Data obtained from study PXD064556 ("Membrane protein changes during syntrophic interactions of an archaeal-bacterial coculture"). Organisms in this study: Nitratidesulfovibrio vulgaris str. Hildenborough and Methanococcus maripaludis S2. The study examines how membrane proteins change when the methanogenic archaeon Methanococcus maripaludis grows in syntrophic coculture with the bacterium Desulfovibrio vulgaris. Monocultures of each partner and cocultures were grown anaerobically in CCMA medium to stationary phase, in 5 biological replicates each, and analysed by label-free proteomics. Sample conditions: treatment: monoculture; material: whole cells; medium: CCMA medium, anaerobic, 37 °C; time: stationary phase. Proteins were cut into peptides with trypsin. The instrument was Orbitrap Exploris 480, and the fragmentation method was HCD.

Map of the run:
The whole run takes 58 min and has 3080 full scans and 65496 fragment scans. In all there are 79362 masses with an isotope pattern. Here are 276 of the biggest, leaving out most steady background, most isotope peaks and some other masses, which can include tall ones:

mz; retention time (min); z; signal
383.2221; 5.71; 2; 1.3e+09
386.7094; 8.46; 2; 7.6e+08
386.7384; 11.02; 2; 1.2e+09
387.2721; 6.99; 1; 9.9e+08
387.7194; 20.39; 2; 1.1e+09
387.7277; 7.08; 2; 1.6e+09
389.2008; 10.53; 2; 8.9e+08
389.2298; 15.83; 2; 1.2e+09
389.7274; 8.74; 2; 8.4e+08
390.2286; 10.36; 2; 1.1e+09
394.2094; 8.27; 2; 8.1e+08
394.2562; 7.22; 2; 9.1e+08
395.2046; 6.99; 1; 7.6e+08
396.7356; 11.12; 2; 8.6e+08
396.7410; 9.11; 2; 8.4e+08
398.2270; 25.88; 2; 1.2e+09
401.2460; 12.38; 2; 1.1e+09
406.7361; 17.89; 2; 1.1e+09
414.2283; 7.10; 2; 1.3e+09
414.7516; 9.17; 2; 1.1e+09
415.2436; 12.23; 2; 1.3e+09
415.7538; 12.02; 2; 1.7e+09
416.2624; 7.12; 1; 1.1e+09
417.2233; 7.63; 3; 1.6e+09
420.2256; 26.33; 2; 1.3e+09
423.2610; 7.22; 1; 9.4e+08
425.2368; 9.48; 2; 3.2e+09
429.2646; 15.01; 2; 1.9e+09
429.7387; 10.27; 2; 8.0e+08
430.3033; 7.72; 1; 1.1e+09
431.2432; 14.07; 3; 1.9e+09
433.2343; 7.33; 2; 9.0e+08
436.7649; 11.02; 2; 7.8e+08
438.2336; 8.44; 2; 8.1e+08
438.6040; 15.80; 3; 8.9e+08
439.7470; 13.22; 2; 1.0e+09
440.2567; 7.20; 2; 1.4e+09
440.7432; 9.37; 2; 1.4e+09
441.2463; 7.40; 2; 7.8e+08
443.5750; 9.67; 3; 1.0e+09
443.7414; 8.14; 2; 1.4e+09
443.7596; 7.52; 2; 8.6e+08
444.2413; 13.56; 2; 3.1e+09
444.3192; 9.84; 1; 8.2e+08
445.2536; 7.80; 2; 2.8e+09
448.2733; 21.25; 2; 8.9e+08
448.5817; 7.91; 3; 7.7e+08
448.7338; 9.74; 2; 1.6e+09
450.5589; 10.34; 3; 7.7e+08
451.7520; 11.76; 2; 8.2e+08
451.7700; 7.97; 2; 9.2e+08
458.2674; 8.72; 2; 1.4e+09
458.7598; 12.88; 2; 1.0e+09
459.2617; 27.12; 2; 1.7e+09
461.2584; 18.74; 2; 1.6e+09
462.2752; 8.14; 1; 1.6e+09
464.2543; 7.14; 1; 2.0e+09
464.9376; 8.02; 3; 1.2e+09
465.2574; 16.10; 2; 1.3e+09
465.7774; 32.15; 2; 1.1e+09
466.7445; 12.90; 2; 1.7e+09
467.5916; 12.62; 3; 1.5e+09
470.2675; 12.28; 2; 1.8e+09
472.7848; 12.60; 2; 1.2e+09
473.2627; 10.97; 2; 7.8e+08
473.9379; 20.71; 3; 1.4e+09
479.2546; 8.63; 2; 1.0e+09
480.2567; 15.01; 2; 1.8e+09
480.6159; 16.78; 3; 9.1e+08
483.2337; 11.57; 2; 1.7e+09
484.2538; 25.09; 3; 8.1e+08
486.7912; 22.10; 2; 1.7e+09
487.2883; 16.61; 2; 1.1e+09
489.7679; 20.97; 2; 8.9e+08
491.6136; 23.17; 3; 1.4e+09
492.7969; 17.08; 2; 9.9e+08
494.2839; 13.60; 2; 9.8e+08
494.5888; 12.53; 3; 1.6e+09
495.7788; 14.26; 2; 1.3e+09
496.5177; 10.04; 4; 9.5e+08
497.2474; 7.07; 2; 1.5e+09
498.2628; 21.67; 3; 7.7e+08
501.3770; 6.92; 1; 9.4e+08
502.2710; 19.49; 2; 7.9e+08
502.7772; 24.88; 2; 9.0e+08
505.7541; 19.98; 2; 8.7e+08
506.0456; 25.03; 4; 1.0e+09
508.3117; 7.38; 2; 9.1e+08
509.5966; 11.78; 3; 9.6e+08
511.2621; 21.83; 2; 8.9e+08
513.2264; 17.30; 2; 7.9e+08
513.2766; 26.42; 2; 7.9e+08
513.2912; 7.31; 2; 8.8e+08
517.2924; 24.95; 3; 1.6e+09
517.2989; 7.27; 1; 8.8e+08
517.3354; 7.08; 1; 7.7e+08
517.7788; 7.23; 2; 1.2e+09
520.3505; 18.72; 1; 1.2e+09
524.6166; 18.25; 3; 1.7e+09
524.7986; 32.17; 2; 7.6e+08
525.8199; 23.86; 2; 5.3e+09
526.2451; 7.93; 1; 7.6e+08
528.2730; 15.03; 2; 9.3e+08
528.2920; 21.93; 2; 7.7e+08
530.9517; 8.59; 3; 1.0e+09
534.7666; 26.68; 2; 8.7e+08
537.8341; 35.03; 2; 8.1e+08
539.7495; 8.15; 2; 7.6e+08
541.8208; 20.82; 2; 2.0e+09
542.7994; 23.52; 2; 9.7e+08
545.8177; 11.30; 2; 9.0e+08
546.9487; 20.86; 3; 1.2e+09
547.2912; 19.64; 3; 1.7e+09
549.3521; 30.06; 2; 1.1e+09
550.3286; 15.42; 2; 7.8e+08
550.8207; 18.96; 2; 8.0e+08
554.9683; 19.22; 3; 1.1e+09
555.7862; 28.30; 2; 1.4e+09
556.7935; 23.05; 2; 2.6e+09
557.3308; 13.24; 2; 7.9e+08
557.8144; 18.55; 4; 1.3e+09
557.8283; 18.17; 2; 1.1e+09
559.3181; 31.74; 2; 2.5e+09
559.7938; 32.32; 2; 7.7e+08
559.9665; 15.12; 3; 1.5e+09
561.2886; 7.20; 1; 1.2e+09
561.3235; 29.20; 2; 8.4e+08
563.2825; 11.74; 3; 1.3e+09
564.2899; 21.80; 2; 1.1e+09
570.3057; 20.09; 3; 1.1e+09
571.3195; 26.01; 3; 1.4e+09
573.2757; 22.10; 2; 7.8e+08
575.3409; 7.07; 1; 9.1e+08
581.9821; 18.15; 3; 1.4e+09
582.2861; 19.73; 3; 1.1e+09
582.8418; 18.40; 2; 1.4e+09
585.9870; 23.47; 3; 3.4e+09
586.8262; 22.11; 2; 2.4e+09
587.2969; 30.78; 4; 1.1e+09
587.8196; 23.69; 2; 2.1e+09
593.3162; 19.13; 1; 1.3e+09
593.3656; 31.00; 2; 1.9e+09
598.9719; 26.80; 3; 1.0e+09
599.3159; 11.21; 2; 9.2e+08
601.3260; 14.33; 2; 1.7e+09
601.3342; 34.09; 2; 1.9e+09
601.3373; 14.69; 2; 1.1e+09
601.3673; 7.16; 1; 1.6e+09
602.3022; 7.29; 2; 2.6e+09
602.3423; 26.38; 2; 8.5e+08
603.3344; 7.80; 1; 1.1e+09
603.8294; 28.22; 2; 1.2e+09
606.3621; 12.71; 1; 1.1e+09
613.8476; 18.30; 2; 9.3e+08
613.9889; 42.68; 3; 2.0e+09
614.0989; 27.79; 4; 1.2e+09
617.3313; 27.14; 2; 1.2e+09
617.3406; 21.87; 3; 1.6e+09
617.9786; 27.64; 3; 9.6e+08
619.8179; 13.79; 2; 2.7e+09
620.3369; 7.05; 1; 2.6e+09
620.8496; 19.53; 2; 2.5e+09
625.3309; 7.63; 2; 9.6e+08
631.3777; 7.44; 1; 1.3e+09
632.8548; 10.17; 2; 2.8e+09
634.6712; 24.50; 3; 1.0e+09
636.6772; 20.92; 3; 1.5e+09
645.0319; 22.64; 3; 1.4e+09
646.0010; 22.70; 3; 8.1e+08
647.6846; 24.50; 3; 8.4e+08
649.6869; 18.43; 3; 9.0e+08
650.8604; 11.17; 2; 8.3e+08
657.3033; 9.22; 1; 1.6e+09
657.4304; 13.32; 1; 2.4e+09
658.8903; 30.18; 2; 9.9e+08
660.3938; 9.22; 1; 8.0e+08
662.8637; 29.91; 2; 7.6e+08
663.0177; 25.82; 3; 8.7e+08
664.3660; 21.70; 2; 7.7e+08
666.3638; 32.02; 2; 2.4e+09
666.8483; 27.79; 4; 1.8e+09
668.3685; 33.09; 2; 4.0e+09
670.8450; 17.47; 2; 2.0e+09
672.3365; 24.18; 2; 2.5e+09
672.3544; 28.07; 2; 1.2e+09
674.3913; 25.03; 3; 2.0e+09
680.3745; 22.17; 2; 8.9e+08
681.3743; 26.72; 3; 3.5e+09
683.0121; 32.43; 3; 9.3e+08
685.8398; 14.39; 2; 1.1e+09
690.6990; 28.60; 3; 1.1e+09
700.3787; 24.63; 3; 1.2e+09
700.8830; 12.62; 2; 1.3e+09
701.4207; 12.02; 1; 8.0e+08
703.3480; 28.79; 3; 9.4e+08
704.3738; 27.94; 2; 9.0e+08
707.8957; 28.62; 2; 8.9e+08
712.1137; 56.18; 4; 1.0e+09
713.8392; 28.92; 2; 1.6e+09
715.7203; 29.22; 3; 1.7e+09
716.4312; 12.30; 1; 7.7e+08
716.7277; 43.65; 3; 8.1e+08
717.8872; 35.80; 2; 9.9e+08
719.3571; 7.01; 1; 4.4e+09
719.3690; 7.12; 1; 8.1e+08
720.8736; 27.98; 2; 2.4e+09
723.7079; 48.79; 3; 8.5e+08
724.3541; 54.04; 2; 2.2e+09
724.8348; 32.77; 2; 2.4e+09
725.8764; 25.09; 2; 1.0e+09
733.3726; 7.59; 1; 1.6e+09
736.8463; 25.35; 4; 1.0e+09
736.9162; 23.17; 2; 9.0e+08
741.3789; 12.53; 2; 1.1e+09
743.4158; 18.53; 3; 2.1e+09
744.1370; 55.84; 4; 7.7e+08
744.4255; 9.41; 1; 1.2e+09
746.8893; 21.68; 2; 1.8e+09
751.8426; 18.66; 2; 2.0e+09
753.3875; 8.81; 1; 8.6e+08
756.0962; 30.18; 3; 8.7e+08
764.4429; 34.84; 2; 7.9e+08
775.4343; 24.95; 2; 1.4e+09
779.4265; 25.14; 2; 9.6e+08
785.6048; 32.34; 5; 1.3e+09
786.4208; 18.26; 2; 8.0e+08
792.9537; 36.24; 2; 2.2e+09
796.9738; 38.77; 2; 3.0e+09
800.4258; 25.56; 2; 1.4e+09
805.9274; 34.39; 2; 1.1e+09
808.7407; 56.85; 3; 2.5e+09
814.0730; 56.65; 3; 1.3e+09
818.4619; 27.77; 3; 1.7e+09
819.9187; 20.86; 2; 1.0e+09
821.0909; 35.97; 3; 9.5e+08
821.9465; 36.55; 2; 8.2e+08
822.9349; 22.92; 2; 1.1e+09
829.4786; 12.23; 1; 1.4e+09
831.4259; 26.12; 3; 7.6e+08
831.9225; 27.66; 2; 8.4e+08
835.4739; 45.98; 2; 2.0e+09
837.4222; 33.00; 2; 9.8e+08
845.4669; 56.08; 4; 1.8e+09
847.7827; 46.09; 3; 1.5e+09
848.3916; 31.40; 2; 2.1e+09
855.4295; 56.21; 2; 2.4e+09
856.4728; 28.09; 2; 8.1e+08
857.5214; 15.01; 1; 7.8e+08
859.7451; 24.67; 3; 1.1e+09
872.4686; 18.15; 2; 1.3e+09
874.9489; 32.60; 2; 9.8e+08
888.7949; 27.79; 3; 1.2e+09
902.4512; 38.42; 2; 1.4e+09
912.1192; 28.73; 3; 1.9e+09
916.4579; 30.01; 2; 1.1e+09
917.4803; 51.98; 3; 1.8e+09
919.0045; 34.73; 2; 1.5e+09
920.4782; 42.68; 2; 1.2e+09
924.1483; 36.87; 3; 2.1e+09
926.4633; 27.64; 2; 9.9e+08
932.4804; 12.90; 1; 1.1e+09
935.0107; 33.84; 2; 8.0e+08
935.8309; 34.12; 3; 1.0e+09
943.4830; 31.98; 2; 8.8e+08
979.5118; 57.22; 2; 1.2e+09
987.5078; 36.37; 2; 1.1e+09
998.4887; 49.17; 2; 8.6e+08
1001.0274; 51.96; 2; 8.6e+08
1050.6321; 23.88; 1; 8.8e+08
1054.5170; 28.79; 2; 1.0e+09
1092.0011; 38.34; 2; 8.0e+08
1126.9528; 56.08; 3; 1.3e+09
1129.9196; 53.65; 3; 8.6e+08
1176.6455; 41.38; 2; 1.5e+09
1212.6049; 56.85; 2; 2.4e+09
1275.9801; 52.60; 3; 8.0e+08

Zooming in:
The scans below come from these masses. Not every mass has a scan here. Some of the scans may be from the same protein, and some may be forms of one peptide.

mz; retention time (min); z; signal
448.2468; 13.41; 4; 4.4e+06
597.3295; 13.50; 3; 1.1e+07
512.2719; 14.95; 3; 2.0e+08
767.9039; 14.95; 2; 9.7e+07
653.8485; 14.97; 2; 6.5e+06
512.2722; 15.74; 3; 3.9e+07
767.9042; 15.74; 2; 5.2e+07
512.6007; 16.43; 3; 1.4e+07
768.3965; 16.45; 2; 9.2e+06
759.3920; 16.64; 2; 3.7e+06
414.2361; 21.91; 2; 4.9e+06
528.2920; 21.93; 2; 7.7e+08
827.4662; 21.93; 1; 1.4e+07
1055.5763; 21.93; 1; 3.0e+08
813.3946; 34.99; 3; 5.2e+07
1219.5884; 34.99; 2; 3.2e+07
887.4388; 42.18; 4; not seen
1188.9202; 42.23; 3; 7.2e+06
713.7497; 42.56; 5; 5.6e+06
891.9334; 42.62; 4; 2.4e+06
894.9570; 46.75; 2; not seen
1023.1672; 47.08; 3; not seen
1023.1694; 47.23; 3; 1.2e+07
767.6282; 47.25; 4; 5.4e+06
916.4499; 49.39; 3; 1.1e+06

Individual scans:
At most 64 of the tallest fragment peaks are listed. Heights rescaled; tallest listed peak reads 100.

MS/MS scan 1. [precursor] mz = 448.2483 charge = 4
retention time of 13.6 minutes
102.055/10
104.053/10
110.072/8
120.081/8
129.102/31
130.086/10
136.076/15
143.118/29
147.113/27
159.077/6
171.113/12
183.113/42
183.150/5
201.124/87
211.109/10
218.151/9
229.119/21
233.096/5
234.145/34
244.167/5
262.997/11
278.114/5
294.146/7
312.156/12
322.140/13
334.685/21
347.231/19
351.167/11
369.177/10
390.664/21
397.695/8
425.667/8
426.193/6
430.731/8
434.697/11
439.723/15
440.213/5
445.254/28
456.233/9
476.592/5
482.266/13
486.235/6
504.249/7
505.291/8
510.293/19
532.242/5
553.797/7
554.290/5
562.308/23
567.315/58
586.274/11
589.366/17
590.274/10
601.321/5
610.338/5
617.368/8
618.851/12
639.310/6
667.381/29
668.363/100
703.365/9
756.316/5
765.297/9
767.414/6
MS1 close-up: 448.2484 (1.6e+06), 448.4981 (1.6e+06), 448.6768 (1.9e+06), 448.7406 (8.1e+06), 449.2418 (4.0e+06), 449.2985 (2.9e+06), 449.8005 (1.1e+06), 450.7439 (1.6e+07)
Plausible peptides: {"DLVEPLNGAKEGHRVR": "90%"}
Source protein: Methyl-coenzyme M reductase subunit gamma (mcrG, Q6LWZ6)
Peak labels: imm(E) 102.055, imm(H) 110.072, a2 201.124, b2-H2O 211.109, b2 229.119, y12 3+ 445.254, y9 2+ 505.291, y10-NH3 2+ 553.797, b5 554.290, y10 2+ 562.308, y11-NH3 2+ 610.338, y11 2+ 618.851, y12 2+ 667.381
Likely interfering peptide: EVTGYISK (2+, m/z 448.74): y1 147.113, y2 234.145, y3 347.231, y4 510.293, y5 567.315, y6 668.363

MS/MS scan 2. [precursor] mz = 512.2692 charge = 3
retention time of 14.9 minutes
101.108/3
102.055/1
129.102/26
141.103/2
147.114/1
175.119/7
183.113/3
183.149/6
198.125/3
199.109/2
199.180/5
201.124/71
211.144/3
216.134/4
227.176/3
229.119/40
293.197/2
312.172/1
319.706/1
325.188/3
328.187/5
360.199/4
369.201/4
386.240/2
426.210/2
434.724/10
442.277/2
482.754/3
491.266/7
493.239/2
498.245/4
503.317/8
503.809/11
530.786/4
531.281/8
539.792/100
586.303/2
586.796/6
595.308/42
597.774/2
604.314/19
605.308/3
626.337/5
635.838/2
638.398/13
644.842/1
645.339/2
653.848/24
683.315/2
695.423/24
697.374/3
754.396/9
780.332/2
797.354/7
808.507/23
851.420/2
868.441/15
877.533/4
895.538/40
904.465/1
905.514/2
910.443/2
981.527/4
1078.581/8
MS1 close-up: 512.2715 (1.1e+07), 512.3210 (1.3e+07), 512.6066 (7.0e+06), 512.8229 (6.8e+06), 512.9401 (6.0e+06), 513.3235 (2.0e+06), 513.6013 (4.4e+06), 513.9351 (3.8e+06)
Compared with scan 1, this peptide measures about 255.18 Da lighter. The peaks in common include that scan's b2. Shifted by that mass, divided by the ion's charge: scan 1's y10 2+ to 434.724 (y8 2+ here), y11 2+ to 491.266 (y9 2+ here), y12 2+ to 539.792 (y10 2+ here).
Plausible peptides: {"DLVEPLNGAKEGHR": "90%"}
Source protein: Methyl-coenzyme M reductase subunit gamma (mcrG, Q6LWZ6)
Peak labels: imm(K) 101.108, imm(E) 102.055, y1 175.119, internal PL-CO 183.149, a2 201.124, internal PL 211.144, b2 229.119, internal PLN 325.188, b3 328.187, y3 369.201, y8-NH3 2+ 426.210, y8 2+ 434.724, y9-NH3 2+ 482.754, y9 2+ 491.266, y4 498.245, y10-H2O 2+ 530.786, y10-NH3 2+ 531.281, y10 2+ 539.792, y11-H2O 2+ 595.308, y11 2+ 604.314, y5 626.337, y12-H2O 2+ 644.842, y12-NH3 2+ 645.339, y12 2+ 653.848, y6 697.374, y7 754.396, y8-NH3 851.420, y8 868.441, y9 981.527, y10 1078.581

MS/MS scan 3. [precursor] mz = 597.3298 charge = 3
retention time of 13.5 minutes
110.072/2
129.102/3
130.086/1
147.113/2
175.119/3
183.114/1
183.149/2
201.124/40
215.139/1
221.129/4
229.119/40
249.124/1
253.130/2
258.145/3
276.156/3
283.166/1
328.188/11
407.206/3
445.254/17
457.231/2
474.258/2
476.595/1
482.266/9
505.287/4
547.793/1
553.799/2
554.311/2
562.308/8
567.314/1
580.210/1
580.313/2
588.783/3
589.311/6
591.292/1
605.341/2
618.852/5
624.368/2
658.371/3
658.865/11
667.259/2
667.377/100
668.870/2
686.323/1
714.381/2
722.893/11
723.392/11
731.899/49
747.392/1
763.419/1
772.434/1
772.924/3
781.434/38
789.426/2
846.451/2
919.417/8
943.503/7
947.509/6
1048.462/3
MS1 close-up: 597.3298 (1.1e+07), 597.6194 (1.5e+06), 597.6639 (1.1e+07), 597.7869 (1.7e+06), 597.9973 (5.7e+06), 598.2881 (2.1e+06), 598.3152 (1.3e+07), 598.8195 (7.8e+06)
Same neutral mass as scan 1, in a different charge state and at about the same time. Shared peaks include scan 1's b2, y9 2+, y10 2+ and y11 2+.
Plausible peptides: {"DLVEPLNGAKEGHRVR": "99%"}
Source protein: Methyl-coenzyme M reductase subunit gamma (mcrG, Q6LWZ6)
Peak labels: imm(H) 110.072, y1 175.119, a2 201.124, b2 229.119, internal KE 258.145, b3 328.188, b4 457.231, y9 2+ 505.287, y10-NH3 2+ 553.799, y10 2+ 562.308, y11 2+ 618.852, y5 624.368, y12-H2O 2+ 658.371, y12-NH3 2+ 658.865, y13-H2O 2+ 722.893, y13-NH3 2+ 723.392, y13 2+ 731.899, y14-H2O 2+ 772.434, y14-NH3 2+ 772.924, y14 2+ 781.434

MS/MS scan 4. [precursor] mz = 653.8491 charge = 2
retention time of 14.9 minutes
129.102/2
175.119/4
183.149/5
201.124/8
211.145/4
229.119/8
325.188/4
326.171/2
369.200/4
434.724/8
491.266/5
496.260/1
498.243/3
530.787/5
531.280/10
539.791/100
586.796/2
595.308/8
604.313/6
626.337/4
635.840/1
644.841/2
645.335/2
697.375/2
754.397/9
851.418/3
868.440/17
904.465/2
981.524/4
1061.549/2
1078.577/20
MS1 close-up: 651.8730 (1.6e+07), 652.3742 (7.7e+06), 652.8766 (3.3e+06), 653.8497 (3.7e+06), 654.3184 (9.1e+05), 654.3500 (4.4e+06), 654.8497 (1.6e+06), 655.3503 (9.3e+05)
Compared with scan 2, the neutral mass is about 228.10 Da lighter. The two peak together, so the shorter may have broken off the longer in the ion source. Shared peaks include that scan's y7, y8, y8 2+, y9, y9 2+, y10, y10 2+ and y11 2+.
Plausible peptides: {"VEPLNGAKEGHR": "99%"}
Source protein: Methyl-coenzyme M reductase subunit gamma (mcrG, Q6LWZ6)
Peak labels: y1 175.119, internal PL-CO 183.149, a2 201.124, internal PL 211.145, b2 229.119, internal PLN 325.188, b3 326.171, y3 369.200, y8 2+ 434.724, y9 2+ 491.266, y4 498.243, y10-H2O 2+ 530.787, y10-NH3 2+ 531.280, y10 2+ 539.791, y11-H2O 2+ 595.308, y11 2+ 604.313, y5 626.337, precursor-H2O 2+ 644.841, precursor-NH3 2+ 645.335, y6 697.375, y7 754.397, y8-NH3 851.418, y8 868.440, y9 981.524, y10-NH3 1061.549, y10 1078.577

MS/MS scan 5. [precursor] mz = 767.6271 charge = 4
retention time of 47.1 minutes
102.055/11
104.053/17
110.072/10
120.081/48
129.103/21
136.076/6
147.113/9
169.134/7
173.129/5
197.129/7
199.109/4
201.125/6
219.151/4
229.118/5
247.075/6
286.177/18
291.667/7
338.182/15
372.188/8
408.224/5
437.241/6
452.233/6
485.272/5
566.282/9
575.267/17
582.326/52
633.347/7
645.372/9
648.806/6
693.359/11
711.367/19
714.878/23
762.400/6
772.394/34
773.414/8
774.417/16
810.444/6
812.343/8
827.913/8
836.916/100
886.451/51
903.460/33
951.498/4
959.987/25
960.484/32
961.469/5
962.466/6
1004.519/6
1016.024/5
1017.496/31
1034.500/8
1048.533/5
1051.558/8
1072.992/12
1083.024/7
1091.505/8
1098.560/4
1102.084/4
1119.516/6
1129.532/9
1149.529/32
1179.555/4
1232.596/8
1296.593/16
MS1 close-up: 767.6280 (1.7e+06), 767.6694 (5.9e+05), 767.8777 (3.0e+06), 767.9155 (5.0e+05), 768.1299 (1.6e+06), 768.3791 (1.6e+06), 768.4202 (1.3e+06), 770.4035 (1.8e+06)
Plausible peptides: {"TVHPPLEEMDFVEDYARDLVEPLN[Ammonia-loss]GAK": "70%"}
Source protein: Methyl-coenzyme M reductase subunit gamma (mcrG, Q6LWZ6), if the peptide is right
Peak labels: imm(E) 102.055, imm(M) 104.053, imm(H) 110.072, imm(F) 120.081, y1-H2O 129.103, imm(Y) 136.076, y1 147.113, a2 173.129, b2 201.125, internal VE 229.118, internal MD 247.075, y6 2+ 291.667, b3 338.182, y4 372.188, internal PPLE 437.241, b8 2+ 452.233, y5 485.272, internal PPLEE 566.282, b10 2+ 575.267, y6 582.326, y12 2+ 633.347, b6 645.372, b11 2+ 648.806, y7-H2O 693.359, y7 711.367, y13 2+ 714.878, y14 2+ 772.394, b7 774.417, y8 810.444, y15-H2O 2+ 827.913, y15 2+ 836.916, y16 2+ 886.451, b8 903.460, y17 2+ 959.987, y17 2+ 13C 960.484, y18 2+ 1017.496, b9 1034.500, b18 2+ 1072.992, y19 2+ 1083.024, b19 2+ 1129.532, b10 1149.529, b11 1296.593

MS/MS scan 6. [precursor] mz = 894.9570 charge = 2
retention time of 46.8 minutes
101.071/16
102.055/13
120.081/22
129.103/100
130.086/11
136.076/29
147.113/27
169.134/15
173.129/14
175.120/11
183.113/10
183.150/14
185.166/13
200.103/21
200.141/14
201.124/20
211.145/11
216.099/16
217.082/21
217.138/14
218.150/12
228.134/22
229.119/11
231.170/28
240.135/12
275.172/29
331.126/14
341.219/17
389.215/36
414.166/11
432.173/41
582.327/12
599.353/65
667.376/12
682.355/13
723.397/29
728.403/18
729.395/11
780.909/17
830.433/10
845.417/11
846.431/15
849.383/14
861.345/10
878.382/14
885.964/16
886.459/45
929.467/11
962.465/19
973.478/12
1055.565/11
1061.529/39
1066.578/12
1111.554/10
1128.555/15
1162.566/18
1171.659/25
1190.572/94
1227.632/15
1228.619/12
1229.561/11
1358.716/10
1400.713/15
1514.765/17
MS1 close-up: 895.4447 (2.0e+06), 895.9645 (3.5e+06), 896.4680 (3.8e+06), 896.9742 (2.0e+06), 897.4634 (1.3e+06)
Plausible peptides: {"VEDYARDLVEPLNGAK": "90%"}
Source protein: Methyl-coenzyme M reductase subunit gamma (mcrG, Q6LWZ6)
Peak labels: imm(E) 102.055, y1-H2O 129.103, y1-NH3 130.086, imm(Y) 136.076, y1 147.113, internal PL-CO 183.150, y2-H2O 200.141, a2 201.124, internal PL 211.145, y2 218.150, internal LN 228.134, b2 229.119, y3 275.172, y4 389.215, y6-NH3 582.327, y6 599.353, y13 2+ 723.397, y7 728.403, y14 2+ 780.909, y15 2+ 845.417, b7 849.383, precursor-H2O 2+ 885.964, precursor-NH3 2+ 886.459, b8 962.465, y10 1055.565, b9 1061.529, b10 1190.572, b12 1400.713, b13 1514.765

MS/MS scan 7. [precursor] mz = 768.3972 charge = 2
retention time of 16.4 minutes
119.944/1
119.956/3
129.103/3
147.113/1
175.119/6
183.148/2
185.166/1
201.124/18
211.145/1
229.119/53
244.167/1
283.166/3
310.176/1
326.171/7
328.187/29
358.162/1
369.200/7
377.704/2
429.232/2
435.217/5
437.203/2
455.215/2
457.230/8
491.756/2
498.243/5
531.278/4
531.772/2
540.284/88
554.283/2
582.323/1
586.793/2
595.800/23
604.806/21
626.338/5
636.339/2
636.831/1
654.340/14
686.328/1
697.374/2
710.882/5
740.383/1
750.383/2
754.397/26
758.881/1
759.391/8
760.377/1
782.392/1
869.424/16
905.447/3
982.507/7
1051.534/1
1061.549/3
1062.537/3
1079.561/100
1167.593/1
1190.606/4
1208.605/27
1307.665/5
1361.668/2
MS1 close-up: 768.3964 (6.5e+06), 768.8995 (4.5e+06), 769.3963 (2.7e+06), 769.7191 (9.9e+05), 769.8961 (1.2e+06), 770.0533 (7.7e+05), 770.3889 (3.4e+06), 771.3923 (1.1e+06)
Against scan 2, this peptide measures about 0.99 Da heavier. The peaks in common include that scan's b2, b3, y1, y3, y4, y5, y6 and y7. Moved by the same mass, divided by the ion's charge: scan 2's y8 to 869.424, y8 2+ to 435.217, y9 to 982.507, y9 2+ to 491.756, y10 to 1079.561.
Plausible peptides: {"DLVEPLN[Deamidated]GAKEGHR": "99%"}
Source protein: Methyl-coenzyme M reductase subunit gamma (mcrG, Q6LWZ6)
Peak labels: y1 175.119, internal PL-CO 183.148, a2 201.124, internal PL 211.145, b2 229.119, b3-H2O 310.176, internal VEP 326.171, b3 328.187, y3 369.200, y7 2+ 377.704, a4 429.232, y8 2+ 435.217, internal EPLN[Deamidated] 455.215, b4 457.230, y9 2+ 491.756, y4 498.243, y10-H2O 2+ 531.278, y10-NH3 2+ 531.772, y10 2+ 540.284, b5 554.283, internal PLN[Deamidated]GAK 582.323, y11-H2O 2+ 595.800, y11 2+ 604.806, y5 626.338, y12 2+ 654.340, y6 697.374, y13 2+ 710.882, y7 754.397, precursor-H2O 2+ 759.391, b7 782.392, y8 869.424, y9 982.507, y10-H2O 1061.549, y10-NH3 1062.537, y10 1079.561, b11 1167.593, y11 1208.605, y12 1307.665, b13 1361.668

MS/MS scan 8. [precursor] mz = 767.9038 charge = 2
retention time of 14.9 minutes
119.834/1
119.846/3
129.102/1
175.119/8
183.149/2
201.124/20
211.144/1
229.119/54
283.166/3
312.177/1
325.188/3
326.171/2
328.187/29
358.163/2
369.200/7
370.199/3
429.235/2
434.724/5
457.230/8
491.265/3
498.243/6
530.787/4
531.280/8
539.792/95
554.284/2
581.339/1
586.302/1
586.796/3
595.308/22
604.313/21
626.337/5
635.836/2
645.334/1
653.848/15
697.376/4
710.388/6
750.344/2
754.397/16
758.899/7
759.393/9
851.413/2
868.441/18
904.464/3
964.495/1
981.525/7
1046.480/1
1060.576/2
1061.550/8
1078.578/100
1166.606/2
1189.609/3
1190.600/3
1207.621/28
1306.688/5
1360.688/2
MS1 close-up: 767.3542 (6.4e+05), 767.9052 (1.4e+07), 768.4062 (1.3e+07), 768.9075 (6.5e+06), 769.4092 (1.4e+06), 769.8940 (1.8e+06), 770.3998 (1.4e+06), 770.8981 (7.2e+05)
Same neutral mass as scan 2, in a different charge state and at about the same time. Recurring here: that scan's y8, y8 2+, y9, y9 2+, y10, y10 2+, y11 2+ and y12 2+.
Plausible peptides: {"DLVEPLNGAKEGHR": "99%"}
Source protein: Methyl-coenzyme M reductase subunit gamma (mcrG, Q6LWZ6)
Peak labels: y1 175.119, internal PL-CO 183.149, a2 201.124, internal PL 211.144, b2 229.119, y2 312.177, internal PLN 325.188, internal VEP 326.171, b3 328.187, y3 369.200, a4 429.235, y8 2+ 434.724, b4 457.230, y9 2+ 491.265, y4 498.243, y10-H2O 2+ 530.787, y10-NH3 2+ 531.280, y10 2+ 539.792, b5 554.284, internal PLNGAK 581.339, y11-H2O 2+ 595.308, y11 2+ 604.313, y5 626.337, y12-NH3 2+ 645.334, y12 2+ 653.848, y6 697.376, y13 2+ 710.388, y7 754.397, precursor-H2O 2+ 758.899, precursor-NH3 2+ 759.393, y8-NH3 851.413, y8 868.441, y9-NH3 964.495, y9 981.525, y10-H2O 1060.576, y10-NH3 1061.550, y10 1078.578, b11 1166.606, y11-H2O 1189.609, y11-NH3 1190.600, y11 1207.621, y12 1306.688, b13 1360.688

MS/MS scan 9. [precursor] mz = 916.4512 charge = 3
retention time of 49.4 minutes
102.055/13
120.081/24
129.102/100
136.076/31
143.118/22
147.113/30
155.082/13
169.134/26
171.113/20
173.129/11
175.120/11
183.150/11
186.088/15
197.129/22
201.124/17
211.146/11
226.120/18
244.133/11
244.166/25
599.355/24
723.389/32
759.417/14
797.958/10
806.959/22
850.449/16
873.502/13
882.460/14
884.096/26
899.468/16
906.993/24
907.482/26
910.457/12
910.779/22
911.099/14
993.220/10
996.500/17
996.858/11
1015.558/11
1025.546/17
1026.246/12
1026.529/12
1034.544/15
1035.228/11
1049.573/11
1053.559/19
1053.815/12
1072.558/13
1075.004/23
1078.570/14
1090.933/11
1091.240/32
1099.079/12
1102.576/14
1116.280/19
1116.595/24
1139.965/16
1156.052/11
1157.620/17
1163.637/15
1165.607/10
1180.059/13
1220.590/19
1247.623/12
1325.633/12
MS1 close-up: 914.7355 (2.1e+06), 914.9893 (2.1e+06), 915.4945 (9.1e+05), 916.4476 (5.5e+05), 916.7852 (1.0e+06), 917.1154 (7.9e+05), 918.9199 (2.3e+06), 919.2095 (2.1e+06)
Relative to scan 6, this peptide measures about 958.43 Da heavier. Recurring here: scan 6's y1, y6 and y13 2+.
Plausible peptides: {"PPLEEMDFVEDYARDLVEPLNGAK": "80%"}
Source protein: Methyl-coenzyme M reductase subunit gamma (mcrG, Q6LWZ6), if the peptide is right
Peak labels: imm(E) 102.055, imm(F) 120.081, y1-H2O 129.102, imm(Y) 136.076, y1 147.113, y2-NH3 201.124, y6 599.355, y13 2+ 723.389, y23 3+ 884.096, precursor-H2O 3+ 910.457, precursor-NH3 3+ 910.779, b18 2+ 1075.004, y20 2+ 1156.052, b20 2+ 1180.059, y21 2+ 1220.590, y23 2+ 1325.633

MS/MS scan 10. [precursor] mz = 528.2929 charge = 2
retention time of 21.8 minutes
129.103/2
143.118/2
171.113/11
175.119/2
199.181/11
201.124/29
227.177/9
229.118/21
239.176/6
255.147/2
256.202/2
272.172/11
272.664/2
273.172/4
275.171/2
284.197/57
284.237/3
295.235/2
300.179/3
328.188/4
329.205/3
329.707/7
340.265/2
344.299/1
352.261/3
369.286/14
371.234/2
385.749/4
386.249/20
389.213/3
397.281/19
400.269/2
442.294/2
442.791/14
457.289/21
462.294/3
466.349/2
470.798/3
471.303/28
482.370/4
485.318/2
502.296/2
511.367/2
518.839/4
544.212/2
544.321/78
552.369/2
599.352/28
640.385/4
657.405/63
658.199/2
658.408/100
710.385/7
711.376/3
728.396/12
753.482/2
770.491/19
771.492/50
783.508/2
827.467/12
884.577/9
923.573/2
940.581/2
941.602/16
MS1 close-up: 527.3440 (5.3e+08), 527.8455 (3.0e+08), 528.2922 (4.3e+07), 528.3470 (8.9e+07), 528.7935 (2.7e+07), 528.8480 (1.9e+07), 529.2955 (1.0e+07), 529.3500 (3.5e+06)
Relative to scan 2, this peptide measures about 479.21 Da lighter. The peaks in common include that scan's b2 and b3. Moved by the same mass, divided by the ion's charge: that scan's y10 to 599.352 (y6 here), y10 2+ to 300.179 (y6 2+ here).
Plausible peptides: {"DLVEPLNGAK": "99%"}
Source protein: Methyl-coenzyme M reductase subunit gamma (mcrG, Q6LWZ6)
Peak labels: y1-H2O 129.103, a2 201.124, b2 229.118, y3 275.171, y6 2+ 300.179, b3 328.188, y4 389.213, y5 502.296, y6 599.352, y7-H2O 710.385, y7-NH3 711.376, y7 728.396, y8 827.467
Likely interfering peptide: LGLLLSGKPR (2+, m/z 527.34): b2 171.113, y1 175.119, y2 272.172, b3 284.197, b4 397.281, y3 400.269, y4 457.289, y5 544.321, y6 657.405, y7 770.491

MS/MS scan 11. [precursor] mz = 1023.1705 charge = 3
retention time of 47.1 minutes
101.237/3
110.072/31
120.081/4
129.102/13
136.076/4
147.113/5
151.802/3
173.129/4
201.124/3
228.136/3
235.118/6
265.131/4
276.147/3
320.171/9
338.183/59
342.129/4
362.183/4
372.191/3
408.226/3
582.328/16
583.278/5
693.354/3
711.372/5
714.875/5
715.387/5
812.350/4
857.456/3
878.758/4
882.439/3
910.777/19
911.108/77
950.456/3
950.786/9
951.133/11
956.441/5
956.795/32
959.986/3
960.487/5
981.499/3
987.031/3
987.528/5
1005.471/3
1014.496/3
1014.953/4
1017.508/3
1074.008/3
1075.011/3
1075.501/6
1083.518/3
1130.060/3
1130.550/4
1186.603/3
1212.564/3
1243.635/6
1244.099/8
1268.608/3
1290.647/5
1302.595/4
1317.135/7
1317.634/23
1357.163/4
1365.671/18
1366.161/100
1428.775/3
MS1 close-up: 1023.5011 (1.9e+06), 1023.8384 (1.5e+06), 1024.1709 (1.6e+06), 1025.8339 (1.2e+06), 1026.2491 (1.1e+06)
Plausible peptides: {"TVHPPLEEMDFVEDYARDLVEPLN[Ammonia-loss]GAK": "35%"}
Source protein: Methyl-coenzyme M reductase subunit gamma (mcrG, Q6LWZ6), if the peptide is right
Peak labels: imm(H) 110.072, imm(F) 120.081, y1-H2O 129.102, imm(Y) 136.076, y1 147.113, a2 173.129, b2 201.124, b3-H2O 320.171, b3 338.183, y4 372.191, y6 582.328, y7-H2O 693.354, y7 711.372, y13 2+ 714.875, y24 3+ 910.777, y17 2+ 959.986, y17 2+ 13C 960.487, y18 2+ 1017.508, y19-H2O 2+ 1074.008, y22 2+ 1268.608, y23 2+ 1317.135, y24-NH3 2+ 1357.163, y24 2+ 1365.671, y13 1428.775

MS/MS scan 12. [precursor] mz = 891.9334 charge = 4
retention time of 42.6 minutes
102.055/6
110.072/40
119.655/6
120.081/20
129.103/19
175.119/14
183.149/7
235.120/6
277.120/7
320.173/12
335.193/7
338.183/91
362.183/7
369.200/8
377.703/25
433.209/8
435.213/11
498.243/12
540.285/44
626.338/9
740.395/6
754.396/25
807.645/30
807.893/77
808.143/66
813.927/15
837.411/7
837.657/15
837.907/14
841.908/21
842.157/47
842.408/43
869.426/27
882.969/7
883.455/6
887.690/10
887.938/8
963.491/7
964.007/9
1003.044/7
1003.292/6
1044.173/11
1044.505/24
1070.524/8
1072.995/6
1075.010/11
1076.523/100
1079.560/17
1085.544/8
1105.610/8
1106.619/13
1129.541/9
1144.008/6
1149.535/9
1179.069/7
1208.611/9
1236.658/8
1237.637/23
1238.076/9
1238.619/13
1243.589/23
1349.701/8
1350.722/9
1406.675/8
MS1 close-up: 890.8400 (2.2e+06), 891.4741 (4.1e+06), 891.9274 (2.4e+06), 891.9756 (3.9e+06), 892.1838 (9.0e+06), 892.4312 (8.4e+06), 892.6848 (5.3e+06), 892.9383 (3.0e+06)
Compared with scan 7, this peptide measures about 2028.92 Da heavier. The peaks in common include scan 7's y5, y7, y7 2+, y8, y8 2+, y10, y10 2+ and y11.
Plausible peptides: {"TVHPPLEEMDFVEDYARDLVEPLN[Deamidated]GAKEGHR": "99%"}
Source protein: Methyl-coenzyme M reductase subunit gamma (mcrG, Q6LWZ6)
Peak labels: imm(E) 102.055, imm(H) 110.072, imm(F) 120.081, y1 175.119, internal HP 235.120, b3-H2O 320.173, b3 338.183, y3 369.200, y7 2+ 377.703, y8 2+ 435.213, y4 498.243, y10 2+ 540.285, y5 626.338, y7 754.396, y28 4+ 807.645, y28 4+ 13C 807.893, y28 4+ 13C2 808.143, y29 4+ 841.908, y29 4+ 13C 842.157, y29 4+ 13C2 842.408, y8 869.426, precursor-NH3 4+ 887.690, precursor-NH3 4+ 13C 887.938, y17 2+ 963.491, y27 3+ 1044.173, y27 3+ 13C 1044.505, b18 2+ 1072.995, y28 3+ 1076.523, y10 1079.560, y19 2+ 1085.544, b19 2+ 1129.541, b10 1149.535, b20 2+ 1179.069, y11 1208.611, b21 2+ 1243.589

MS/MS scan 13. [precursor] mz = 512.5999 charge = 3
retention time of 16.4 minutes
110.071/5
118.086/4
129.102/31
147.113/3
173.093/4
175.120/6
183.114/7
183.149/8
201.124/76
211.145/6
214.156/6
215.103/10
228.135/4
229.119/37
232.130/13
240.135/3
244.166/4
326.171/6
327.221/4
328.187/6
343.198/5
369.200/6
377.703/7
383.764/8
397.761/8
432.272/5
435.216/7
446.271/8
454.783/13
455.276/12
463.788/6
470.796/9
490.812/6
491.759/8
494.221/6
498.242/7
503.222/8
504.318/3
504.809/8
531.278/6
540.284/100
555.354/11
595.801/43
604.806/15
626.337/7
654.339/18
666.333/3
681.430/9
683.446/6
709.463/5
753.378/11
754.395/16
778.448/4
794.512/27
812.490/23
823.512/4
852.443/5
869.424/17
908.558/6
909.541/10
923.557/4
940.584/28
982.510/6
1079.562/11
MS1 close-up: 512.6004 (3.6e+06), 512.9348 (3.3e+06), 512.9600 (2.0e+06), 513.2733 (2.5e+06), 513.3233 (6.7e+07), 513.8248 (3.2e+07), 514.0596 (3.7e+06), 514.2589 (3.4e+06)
Same neutral mass as scan 7, in a different charge state and at about the same time. The peaks in common include scan 7's y8, y8 2+, y9, y9 2+, y10, y10 2+, y11 2+ and y12 2+.
Plausible peptides: {"DLVEPLN[Deamidated]GAKEGHR": "99%"}
Source protein: Methyl-coenzyme M reductase subunit gamma (mcrG, Q6LWZ6)
Peak labels: imm(H) 110.071, y1 175.120, internal PL-CO 183.149, a2 201.124, internal PL 211.145, b2 229.119, internal VEP 326.171, b3 328.187, y3 369.200, y7 2+ 377.703, y8 2+ 435.216, y9 2+ 491.759, y4 498.242, y10-H2O 2+ 531.278, y10 2+ 540.284, y11-H2O 2+ 595.801, y11 2+ 604.806, y5 626.337, y12 2+ 654.339, y7 754.395, y8 869.424, y9 982.510, y10 1079.562

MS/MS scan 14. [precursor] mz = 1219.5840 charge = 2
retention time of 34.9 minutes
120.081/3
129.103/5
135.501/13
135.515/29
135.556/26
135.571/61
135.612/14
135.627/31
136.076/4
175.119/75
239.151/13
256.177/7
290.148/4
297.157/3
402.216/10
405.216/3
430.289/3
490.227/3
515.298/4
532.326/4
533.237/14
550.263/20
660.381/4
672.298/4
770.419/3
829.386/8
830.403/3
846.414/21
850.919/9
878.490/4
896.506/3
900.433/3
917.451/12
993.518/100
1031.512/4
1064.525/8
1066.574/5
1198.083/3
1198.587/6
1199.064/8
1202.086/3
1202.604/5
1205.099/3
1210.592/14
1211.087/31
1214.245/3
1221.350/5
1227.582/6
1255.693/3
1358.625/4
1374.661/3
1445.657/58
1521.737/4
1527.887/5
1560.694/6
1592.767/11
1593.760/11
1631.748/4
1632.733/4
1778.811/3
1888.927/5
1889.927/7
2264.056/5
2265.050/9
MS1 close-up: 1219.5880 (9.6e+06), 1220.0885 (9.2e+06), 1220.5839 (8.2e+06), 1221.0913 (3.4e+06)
Plausible peptides: {"VRYIQFADSMYFAPAQPYDR": "99%"}
Source protein: Methyl-coenzyme M reductase subunit gamma (mcrG, Q6LWZ6)
Peak labels: imm(F) 120.081, imm(Y) 136.076, y1 175.119, b2-NH3 239.151, b2 256.177, y2 290.148, internal PAQ 297.157, b3-NH3 402.216, internal YIQ 405.216, b4-NH3 515.298, b4 532.326, y4-NH3 533.237, y4 550.263, b5 660.381, internal PAQPYD 672.298, y7-NH3 829.386, y7 846.414, b7 878.490, y8-NH3 900.433, y8 917.451, b8 993.518, y9 1064.525, precursor-H2O 2+ 1210.592, precursor-NH3 2+ 1211.087, y10 1227.582, y11 1358.625, b11 1374.661, y12 1445.657, b12 1521.737, y13 1560.694, b13 1592.767, b13 13C 1593.760, y15 1778.811, b16 1888.927, b16 13C 1889.927, b19 2264.056, b19 13C 2265.050

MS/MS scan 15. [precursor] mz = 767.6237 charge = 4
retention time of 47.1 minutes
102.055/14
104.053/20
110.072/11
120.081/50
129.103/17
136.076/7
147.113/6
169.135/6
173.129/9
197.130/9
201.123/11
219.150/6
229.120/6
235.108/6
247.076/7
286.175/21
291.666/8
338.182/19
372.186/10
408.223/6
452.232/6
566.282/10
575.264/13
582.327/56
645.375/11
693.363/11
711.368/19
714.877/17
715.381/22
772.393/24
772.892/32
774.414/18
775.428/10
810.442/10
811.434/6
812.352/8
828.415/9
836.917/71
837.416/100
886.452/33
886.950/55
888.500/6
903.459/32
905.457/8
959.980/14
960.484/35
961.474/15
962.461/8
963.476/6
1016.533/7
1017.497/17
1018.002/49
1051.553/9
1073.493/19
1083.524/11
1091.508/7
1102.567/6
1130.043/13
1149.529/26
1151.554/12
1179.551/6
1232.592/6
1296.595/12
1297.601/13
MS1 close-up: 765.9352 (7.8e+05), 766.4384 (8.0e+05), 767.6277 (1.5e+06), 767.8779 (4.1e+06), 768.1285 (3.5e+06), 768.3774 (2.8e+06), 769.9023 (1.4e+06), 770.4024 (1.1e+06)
Compared with scan 12, this peptide measures about 497.24 Da lighter. Shared peaks include that scan's b3 and b10. Shifted by that mass, divided by the ion's charge: scan 12's y8 to 372.186 (y4 here), y10 to 582.327 (y6 here), y10 2+ to 291.666 (y6 2+ here), y11 to 711.368 (y7 here), y17 2+ to 714.877 (y13 2+ here).
Plausible peptides: {"TVHPPLEEMDFVEDYARDLVEPLN[Ammonia-loss]GAK": "70%"}
Source protein: Methyl-coenzyme M reductase subunit gamma (mcrG, Q6LWZ6), if the peptide is right
Peak labels: imm(E) 102.055, imm(M) 104.053, imm(H) 110.072, imm(F) 120.081, y1-H2O 129.103, imm(Y) 136.076, y1 147.113, a2 173.129, b2 201.123, internal VE 229.120, internal YA 235.108, internal MD 247.076, y6 2+ 291.666, b3 338.182, y4 372.186, b8 2+ 452.232, internal PPLEE 566.282, b10 2+ 575.264, y6 582.327, b6 645.375, y7-H2O 693.363, y7 711.368, y13 2+ 714.877, y13 2+ 13C 715.381, y14 2+ 772.393, y14 2+ 13C 772.892, b7 774.414, y8 810.442, y15 2+ 836.917, y15 2+ 13C 837.416, y16 2+ 886.452, y16 2+ 13C 886.950, b8 903.459, y17 2+ 959.980, y18 2+ 1017.497, b10 1149.529, b11 1296.595, b11 13C 1297.601

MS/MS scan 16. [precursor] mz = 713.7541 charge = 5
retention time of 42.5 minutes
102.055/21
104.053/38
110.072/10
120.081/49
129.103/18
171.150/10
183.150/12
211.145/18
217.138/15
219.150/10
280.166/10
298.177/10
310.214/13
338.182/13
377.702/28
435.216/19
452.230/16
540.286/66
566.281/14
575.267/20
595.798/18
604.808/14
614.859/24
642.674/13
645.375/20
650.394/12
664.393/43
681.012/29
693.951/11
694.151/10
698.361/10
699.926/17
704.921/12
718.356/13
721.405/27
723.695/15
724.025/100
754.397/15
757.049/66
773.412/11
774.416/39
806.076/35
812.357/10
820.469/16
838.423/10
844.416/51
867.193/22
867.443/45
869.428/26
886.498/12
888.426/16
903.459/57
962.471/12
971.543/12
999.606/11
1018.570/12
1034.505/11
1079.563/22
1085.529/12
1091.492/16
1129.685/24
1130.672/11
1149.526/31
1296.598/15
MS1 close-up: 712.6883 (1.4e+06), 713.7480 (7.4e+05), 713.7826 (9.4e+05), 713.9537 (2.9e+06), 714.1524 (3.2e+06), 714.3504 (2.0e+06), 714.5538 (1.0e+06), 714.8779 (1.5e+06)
Same neutral mass as scan 12, at another charge and at about the same time. Recurring here: scan 12's b10, y7, y7 2+, y8, y8 2+, y10, y10 2+ and y19 2+.
Plausible peptides: {"TVHPPLEEMDFVEDYARDLVEPLN[Deamidated]GAKEGHR": "90%"}
Source protein: Methyl-coenzyme M reductase subunit gamma (mcrG, Q6LWZ6)
Peak labels: imm(E) 102.055, imm(M) 104.053, imm(H) 110.072, imm(F) 120.081, internal PL-CO 183.150, internal PL 211.145, b3 338.182, y7 2+ 377.702, y8 2+ 435.216, b8 2+ 452.230, y10 2+ 540.286, internal PPLEE 566.281, b10 2+ 575.267, y11-H2O 2+ 595.798, y11 2+ 604.808, y17 3+ 642.674, b6 645.375, y18 3+ 681.012, y19 3+ 724.025, y7 754.397, y20 3+ 757.049, b7 774.416, y21 3+ 806.076, y22 3+ 844.416, y8 869.428, b8 903.459, b9 1034.505, y10 1079.563, y19 2+ 1085.529, b10 1149.526, b11 1296.598

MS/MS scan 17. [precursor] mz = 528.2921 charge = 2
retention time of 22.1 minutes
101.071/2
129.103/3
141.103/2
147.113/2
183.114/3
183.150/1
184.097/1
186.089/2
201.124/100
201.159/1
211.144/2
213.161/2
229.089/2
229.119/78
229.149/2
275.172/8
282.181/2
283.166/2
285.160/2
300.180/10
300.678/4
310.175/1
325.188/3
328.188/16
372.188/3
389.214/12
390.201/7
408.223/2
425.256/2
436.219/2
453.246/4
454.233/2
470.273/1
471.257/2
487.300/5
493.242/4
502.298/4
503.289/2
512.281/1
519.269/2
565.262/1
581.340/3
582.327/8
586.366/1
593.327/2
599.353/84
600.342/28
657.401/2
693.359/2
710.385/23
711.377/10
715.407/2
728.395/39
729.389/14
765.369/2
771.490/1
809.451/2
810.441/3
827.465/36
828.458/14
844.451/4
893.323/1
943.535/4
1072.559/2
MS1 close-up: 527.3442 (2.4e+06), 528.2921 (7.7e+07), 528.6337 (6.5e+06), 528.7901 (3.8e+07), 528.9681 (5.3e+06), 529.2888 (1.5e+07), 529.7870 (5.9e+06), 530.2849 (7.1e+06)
The same precursor as scan 10 and at about the same time. Shared peaks include scan 10's b3, y3, y4, y5, y6, y6 2+, y7 and y8.
Plausible peptides: {"DLVEPLNGAK": "99%"}
Source protein: Methyl-coenzyme M reductase subunit gamma (mcrG, Q6LWZ6)
Peak labels: y1-H2O 129.103, y1 147.113, internal PL-CO 183.150, a2 201.124, internal PL 211.144, internal LV 213.161, b2 229.119, y3 275.172, y6 2+ 300.180, b3-H2O 310.175, internal PLN 325.188, b3 328.188, y4-NH3 372.188, y4 389.214, internal PLNGA 453.246, internal EPLN 454.233, y5 502.298, y6-NH3 582.327, y6 599.353, y7-H2O 710.385, y7 728.395, y8-H2O 809.451, y8-NH3 810.441, y8 827.465

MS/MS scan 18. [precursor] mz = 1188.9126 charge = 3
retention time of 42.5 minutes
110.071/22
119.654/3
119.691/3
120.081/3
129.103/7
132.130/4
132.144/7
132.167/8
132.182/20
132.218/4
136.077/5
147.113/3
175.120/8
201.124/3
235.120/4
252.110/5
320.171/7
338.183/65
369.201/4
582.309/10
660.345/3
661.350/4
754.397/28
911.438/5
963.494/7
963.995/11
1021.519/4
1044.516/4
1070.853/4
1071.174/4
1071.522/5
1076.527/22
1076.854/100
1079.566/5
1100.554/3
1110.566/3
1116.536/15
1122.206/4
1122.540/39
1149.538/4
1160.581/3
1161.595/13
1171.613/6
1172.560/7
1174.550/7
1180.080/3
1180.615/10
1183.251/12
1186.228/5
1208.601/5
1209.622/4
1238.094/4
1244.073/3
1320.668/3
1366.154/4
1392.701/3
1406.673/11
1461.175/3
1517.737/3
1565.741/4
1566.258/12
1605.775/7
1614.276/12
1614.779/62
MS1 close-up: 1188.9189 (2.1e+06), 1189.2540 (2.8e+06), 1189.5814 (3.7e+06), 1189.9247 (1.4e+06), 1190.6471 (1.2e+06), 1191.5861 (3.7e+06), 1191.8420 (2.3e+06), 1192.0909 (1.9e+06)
The same neutral mass as scan 12, at another charge and at about the same time. The peaks in common include that scan's b3, b10, y1, y3, y7, y10, y11 and y17 2+.
Plausible peptides: {"TVHPPLEEMDFVEDYARDLVEPLN[Deamidated]GAKEGHR": "85%"}
Source protein: Methyl-coenzyme M reductase subunit gamma (mcrG, Q6LWZ6)
Peak labels: imm(H) 110.071, imm(F) 120.081, imm(Y) 136.077, y1 175.120, b2 201.124, b3-H2O 320.171, b3 338.183, y3 369.201, y7 754.397, y17 2+ 963.494, y17 2+ 13C 963.995, y19-H2O 2+ 1076.527, y10 1079.566, y29 3+ 1122.206, b10 1149.538, precursor-NH3 3+ 1183.251, y11 1208.601, b26-H2O 2+ 1461.175, y27 2+ 1565.741, y28-NH3 2+ 1605.775, y28 2+ 1614.276

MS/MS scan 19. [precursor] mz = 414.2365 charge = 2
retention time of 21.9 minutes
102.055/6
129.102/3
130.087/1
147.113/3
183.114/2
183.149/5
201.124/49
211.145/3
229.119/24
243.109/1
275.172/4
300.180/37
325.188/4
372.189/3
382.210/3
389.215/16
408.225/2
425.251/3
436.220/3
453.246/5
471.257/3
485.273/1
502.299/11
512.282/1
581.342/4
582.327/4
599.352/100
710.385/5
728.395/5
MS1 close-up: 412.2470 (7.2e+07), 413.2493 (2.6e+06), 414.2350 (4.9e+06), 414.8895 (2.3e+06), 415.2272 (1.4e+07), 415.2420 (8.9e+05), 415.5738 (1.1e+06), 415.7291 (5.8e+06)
Compared with scan 17, this peptide measures about 228.11 Da lighter. The two peak together, so the shorter may have broken off the longer in the ion source. Recurring here: scan 17's y1, y3, y4, y5, y6, y6 2+ and y7.
Plausible peptides: {"VEPLNGAK": "99%"}
Source protein: Methyl-coenzyme M reductase subunit gamma (mcrG, Q6LWZ6)
Peak labels: imm(E) 102.055, y1-H2O 129.102, y1-NH3 130.087, y1 147.113, internal PL-CO 183.149, a2 201.124, internal PL 211.145, b2 229.119, internal NGA 243.109, y3 275.172, y6 2+ 300.180, internal PLN 325.188, y4-NH3 372.189, internal PLNG 382.210, y4 389.215, internal PLNGA 453.246, y5-NH3 485.273, y5 502.299, y6-NH3 582.327, y6 599.352, y7-H2O 710.385, y7 728.395

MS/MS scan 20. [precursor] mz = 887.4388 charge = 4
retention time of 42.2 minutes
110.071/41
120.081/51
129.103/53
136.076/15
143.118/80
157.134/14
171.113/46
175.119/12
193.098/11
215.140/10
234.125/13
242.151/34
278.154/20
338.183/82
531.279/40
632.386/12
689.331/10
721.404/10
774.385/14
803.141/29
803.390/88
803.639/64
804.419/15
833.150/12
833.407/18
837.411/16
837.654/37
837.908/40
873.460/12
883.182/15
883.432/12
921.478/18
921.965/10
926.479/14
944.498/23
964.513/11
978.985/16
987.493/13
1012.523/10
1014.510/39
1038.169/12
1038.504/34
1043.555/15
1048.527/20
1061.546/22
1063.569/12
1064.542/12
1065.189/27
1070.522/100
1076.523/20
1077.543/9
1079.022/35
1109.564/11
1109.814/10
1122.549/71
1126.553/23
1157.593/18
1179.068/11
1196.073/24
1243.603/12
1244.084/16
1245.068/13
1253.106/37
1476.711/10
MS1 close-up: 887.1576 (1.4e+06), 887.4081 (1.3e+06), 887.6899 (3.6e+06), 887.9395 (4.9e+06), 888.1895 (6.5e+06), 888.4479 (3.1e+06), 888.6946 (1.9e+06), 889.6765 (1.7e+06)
Plausible peptides: {"TVHPPLEEMDFVEDYARDLVEPLN[Ammonia-loss]GAKEGHR": "35%"}
Source protein: Methyl-coenzyme M reductase subunit gamma (mcrG, Q6LWZ6), if the peptide is right
Peak labels: imm(H) 110.071, imm(F) 120.081, imm(Y) 136.076, y1 175.119, b3 338.183, y10 2+ 531.279, b12-H2O 2+ 689.331, y28 4+ 803.141, y28 4+ 13C 803.390, y28 4+ 13C2 803.639, y8-H2O 833.407, precursor-NH3 4+ 883.182, precursor-NH3 4+ 13C 883.432, y9 964.513, y27 3+ 1038.169, y27 3+ 13C 1038.504, y10-H2O 1043.555, y10 1061.546, y28 3+ 1070.522, y19 2+ 1076.523, b20 2+ 1179.068, b21 2+ 1243.603

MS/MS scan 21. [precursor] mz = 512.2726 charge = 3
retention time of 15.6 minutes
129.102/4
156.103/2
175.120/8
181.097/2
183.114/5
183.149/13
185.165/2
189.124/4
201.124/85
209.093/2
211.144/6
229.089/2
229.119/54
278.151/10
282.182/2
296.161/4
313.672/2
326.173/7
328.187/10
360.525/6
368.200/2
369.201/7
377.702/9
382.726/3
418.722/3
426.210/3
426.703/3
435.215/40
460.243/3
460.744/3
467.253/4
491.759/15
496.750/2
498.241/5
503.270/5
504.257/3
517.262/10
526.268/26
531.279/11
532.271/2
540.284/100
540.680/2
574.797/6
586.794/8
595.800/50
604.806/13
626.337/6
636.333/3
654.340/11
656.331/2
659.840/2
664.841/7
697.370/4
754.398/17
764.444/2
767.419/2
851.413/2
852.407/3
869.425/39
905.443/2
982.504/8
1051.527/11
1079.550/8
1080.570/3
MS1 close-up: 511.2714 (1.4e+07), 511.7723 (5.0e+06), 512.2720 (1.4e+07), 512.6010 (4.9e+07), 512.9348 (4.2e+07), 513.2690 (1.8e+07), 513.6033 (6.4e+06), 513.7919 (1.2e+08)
Same neutral mass as scan 8, in a different charge state. The peaks in common include scan 8's b2, b3, y1, y3, y4, y5, y6 and y7.
Plausible peptides: {"DLVEPLNGAKEGHR": "99%"}
Source protein: Methyl-coenzyme M reductase subunit gamma (mcrG, Q6LWZ6)
Peak labels: y1 175.120, a2 201.124, b2 229.119, y5 2+ 313.672, internal VEP 326.173, b3 328.187, y3 369.201, y7 2+ 377.702, y8-NH3 2+ 426.210, y4 498.241, y10-NH3 2+ 531.279, b11-H2O 2+ 574.797, y11-NH3 2+ 595.800, y5 626.337, y6 697.370, y7 754.398, y8-NH3 851.413

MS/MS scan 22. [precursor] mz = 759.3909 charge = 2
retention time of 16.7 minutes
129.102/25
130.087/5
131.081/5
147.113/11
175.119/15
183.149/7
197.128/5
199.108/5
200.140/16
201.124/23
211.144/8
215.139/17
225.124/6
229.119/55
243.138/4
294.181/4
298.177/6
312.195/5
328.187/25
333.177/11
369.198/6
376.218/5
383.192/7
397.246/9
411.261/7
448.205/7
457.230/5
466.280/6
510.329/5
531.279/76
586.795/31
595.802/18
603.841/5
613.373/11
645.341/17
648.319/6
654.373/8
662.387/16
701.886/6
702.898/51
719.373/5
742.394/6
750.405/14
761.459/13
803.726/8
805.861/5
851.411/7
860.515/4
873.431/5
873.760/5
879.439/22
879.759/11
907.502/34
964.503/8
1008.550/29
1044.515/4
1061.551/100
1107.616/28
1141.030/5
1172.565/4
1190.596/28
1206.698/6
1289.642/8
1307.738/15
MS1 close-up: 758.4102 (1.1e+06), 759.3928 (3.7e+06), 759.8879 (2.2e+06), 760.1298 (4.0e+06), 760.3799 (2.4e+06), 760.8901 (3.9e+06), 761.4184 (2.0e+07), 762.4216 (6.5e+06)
Compared with scan 2, this peptide measures about 17.02 Da lighter. The peaks in common include that scan's b2, b3, y1 and y3. Moved by the same mass, divided by the ion's charge: scan 2's y8 to 851.411, y9 to 964.503, y10 to 1061.551, y10 2+ to 531.279, y11 2+ to 595.802.
Plausible peptides: {"DLVEPLN[Ammonia-loss]GAKEGHR": "70%"}
Source protein: Methyl-coenzyme M reductase subunit gamma (mcrG, Q6LWZ6), if the peptide is right
Peak labels: y1 175.119, internal PL-CO 183.149, internal AK 200.140, a2 201.124, internal PL 211.144, b2 229.119, b3 328.187, y3 369.198, b4 457.230, y10 2+ 531.279, y11-H2O 2+ 586.795, y11 2+ 595.802, y12 2+ 645.341, y8 851.411, y9 964.503, y10-NH3 1044.515, y10 1061.551, y11 1190.596

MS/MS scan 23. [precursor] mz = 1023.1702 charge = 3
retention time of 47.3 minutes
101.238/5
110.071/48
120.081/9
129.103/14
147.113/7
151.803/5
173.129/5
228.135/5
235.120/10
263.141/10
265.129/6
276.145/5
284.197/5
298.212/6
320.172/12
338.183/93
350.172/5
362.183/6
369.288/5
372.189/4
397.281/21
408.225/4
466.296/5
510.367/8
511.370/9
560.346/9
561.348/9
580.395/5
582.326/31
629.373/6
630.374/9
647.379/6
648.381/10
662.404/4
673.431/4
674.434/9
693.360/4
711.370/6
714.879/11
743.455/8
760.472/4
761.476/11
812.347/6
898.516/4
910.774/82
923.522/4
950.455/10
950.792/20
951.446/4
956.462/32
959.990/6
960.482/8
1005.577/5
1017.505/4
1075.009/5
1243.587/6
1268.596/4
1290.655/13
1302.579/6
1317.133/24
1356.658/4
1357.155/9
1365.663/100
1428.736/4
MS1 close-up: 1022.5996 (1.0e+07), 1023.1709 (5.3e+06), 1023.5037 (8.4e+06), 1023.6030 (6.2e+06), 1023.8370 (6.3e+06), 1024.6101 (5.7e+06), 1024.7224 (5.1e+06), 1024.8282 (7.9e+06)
Plausible peptides: {"TVHPPLEEMDFVEDYARDLVEPLN[Ammonia-loss]GAK": "35%"}
Source protein: Methyl-coenzyme M reductase subunit gamma (mcrG, Q6LWZ6), if the peptide is right
Peak labels: imm(H) 110.071, imm(F) 120.081, y1-H2O 129.103, y1 147.113, a2 173.129, internal HP 235.120, b3-H2O 320.172, b3 338.183, y4 372.189, y6 582.326, y7-H2O 693.360, y7 711.370, y13 2+ 714.879, y24 3+ 910.774, y9 923.522, y25 3+ 956.462, y17 2+ 959.990, y18 2+ 1017.505, b21 2+ 1243.587, y22 2+ 1268.596, y23 2+ 1317.133, y24-H2O 2+ 1356.658, y24-NH3 2+ 1357.155, y24 2+ 1365.663

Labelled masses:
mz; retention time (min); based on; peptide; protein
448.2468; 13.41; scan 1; DLVEPLNGAKEGHRVR; mcrG
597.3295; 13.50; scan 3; DLVEPLNGAKEGHRVR; mcrG
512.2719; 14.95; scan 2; DLVEPLNGAKEGHR; mcrG
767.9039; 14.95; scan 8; DLVEPLNGAKEGHR; mcrG
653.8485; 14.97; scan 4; VEPLNGAKEGHR; mcrG
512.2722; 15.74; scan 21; DLVEPLNGAKEGHR; mcrG
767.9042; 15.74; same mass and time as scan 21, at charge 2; DLVEPLNGAKEGHR; mcrG
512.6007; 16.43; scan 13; DLVEPLN[Deamidated]GAKEGHR; mcrG
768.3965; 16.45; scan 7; DLVEPLN[Deamidated]GAKEGHR; mcrG
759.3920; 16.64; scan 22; DLVEPLN[Ammonia-loss]GAKEGHR (uncertain); mcrG, if the peptide is right
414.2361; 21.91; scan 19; VEPLNGAK; mcrG
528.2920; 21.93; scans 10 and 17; DLVEPLNGAK; mcrG
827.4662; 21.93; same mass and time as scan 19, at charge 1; VEPLNGAK; mcrG
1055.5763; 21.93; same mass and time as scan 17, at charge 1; DLVEPLNGAK; mcrG
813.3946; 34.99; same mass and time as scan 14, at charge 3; VRYIQFADSMYFAPAQPYDR; mcrG
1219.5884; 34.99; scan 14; VRYIQFADSMYFAPAQPYDR; mcrG
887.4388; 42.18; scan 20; TVHPPLEEMDFVEDYARDLVEPLN[Ammonia-loss]GAKEGHR (only a guess); mcrG, if the peptide is right
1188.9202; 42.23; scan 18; TVHPPLEEMDFVEDYARDLVEPLN[Deamidated]GAKEGHR; mcrG
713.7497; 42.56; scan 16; TVHPPLEEMDFVEDYARDLVEPLN[Deamidated]GAKEGHR; mcrG
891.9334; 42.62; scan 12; TVHPPLEEMDFVEDYARDLVEPLN[Deamidated]GAKEGHR; mcrG
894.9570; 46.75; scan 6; VEDYARDLVEPLNGAK; mcrG
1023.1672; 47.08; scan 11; TVHPPLEEMDFVEDYARDLVEPLN[Ammonia-loss]GAK (only a guess); mcrG, if the peptide is right
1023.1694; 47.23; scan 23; TVHPPLEEMDFVEDYARDLVEPLN[Ammonia-loss]GAK (only a guess); mcrG, if the peptide is right
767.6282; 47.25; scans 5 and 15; TVHPPLEEMDFVEDYARDLVEPLN[Ammonia-loss]GAK (uncertain); mcrG, if the peptide is right
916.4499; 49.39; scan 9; PPLEEMDFVEDYARDLVEPLNGAK (uncertain); mcrG, if the peptide is right

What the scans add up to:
- Scans 1, 2, 3, 4, 6, 7, 8, 10, 12, 13, 14, 16, 17, 18, 19 and 21: 8 peptides of Methyl-coenzyme M reductase subunit gamma (mcrG, Q6LWZ6). These scans cover residues 54-104 of its 260 residues. Scans 5, 9, 11, 15, 20, 22 and 23 may belong here too.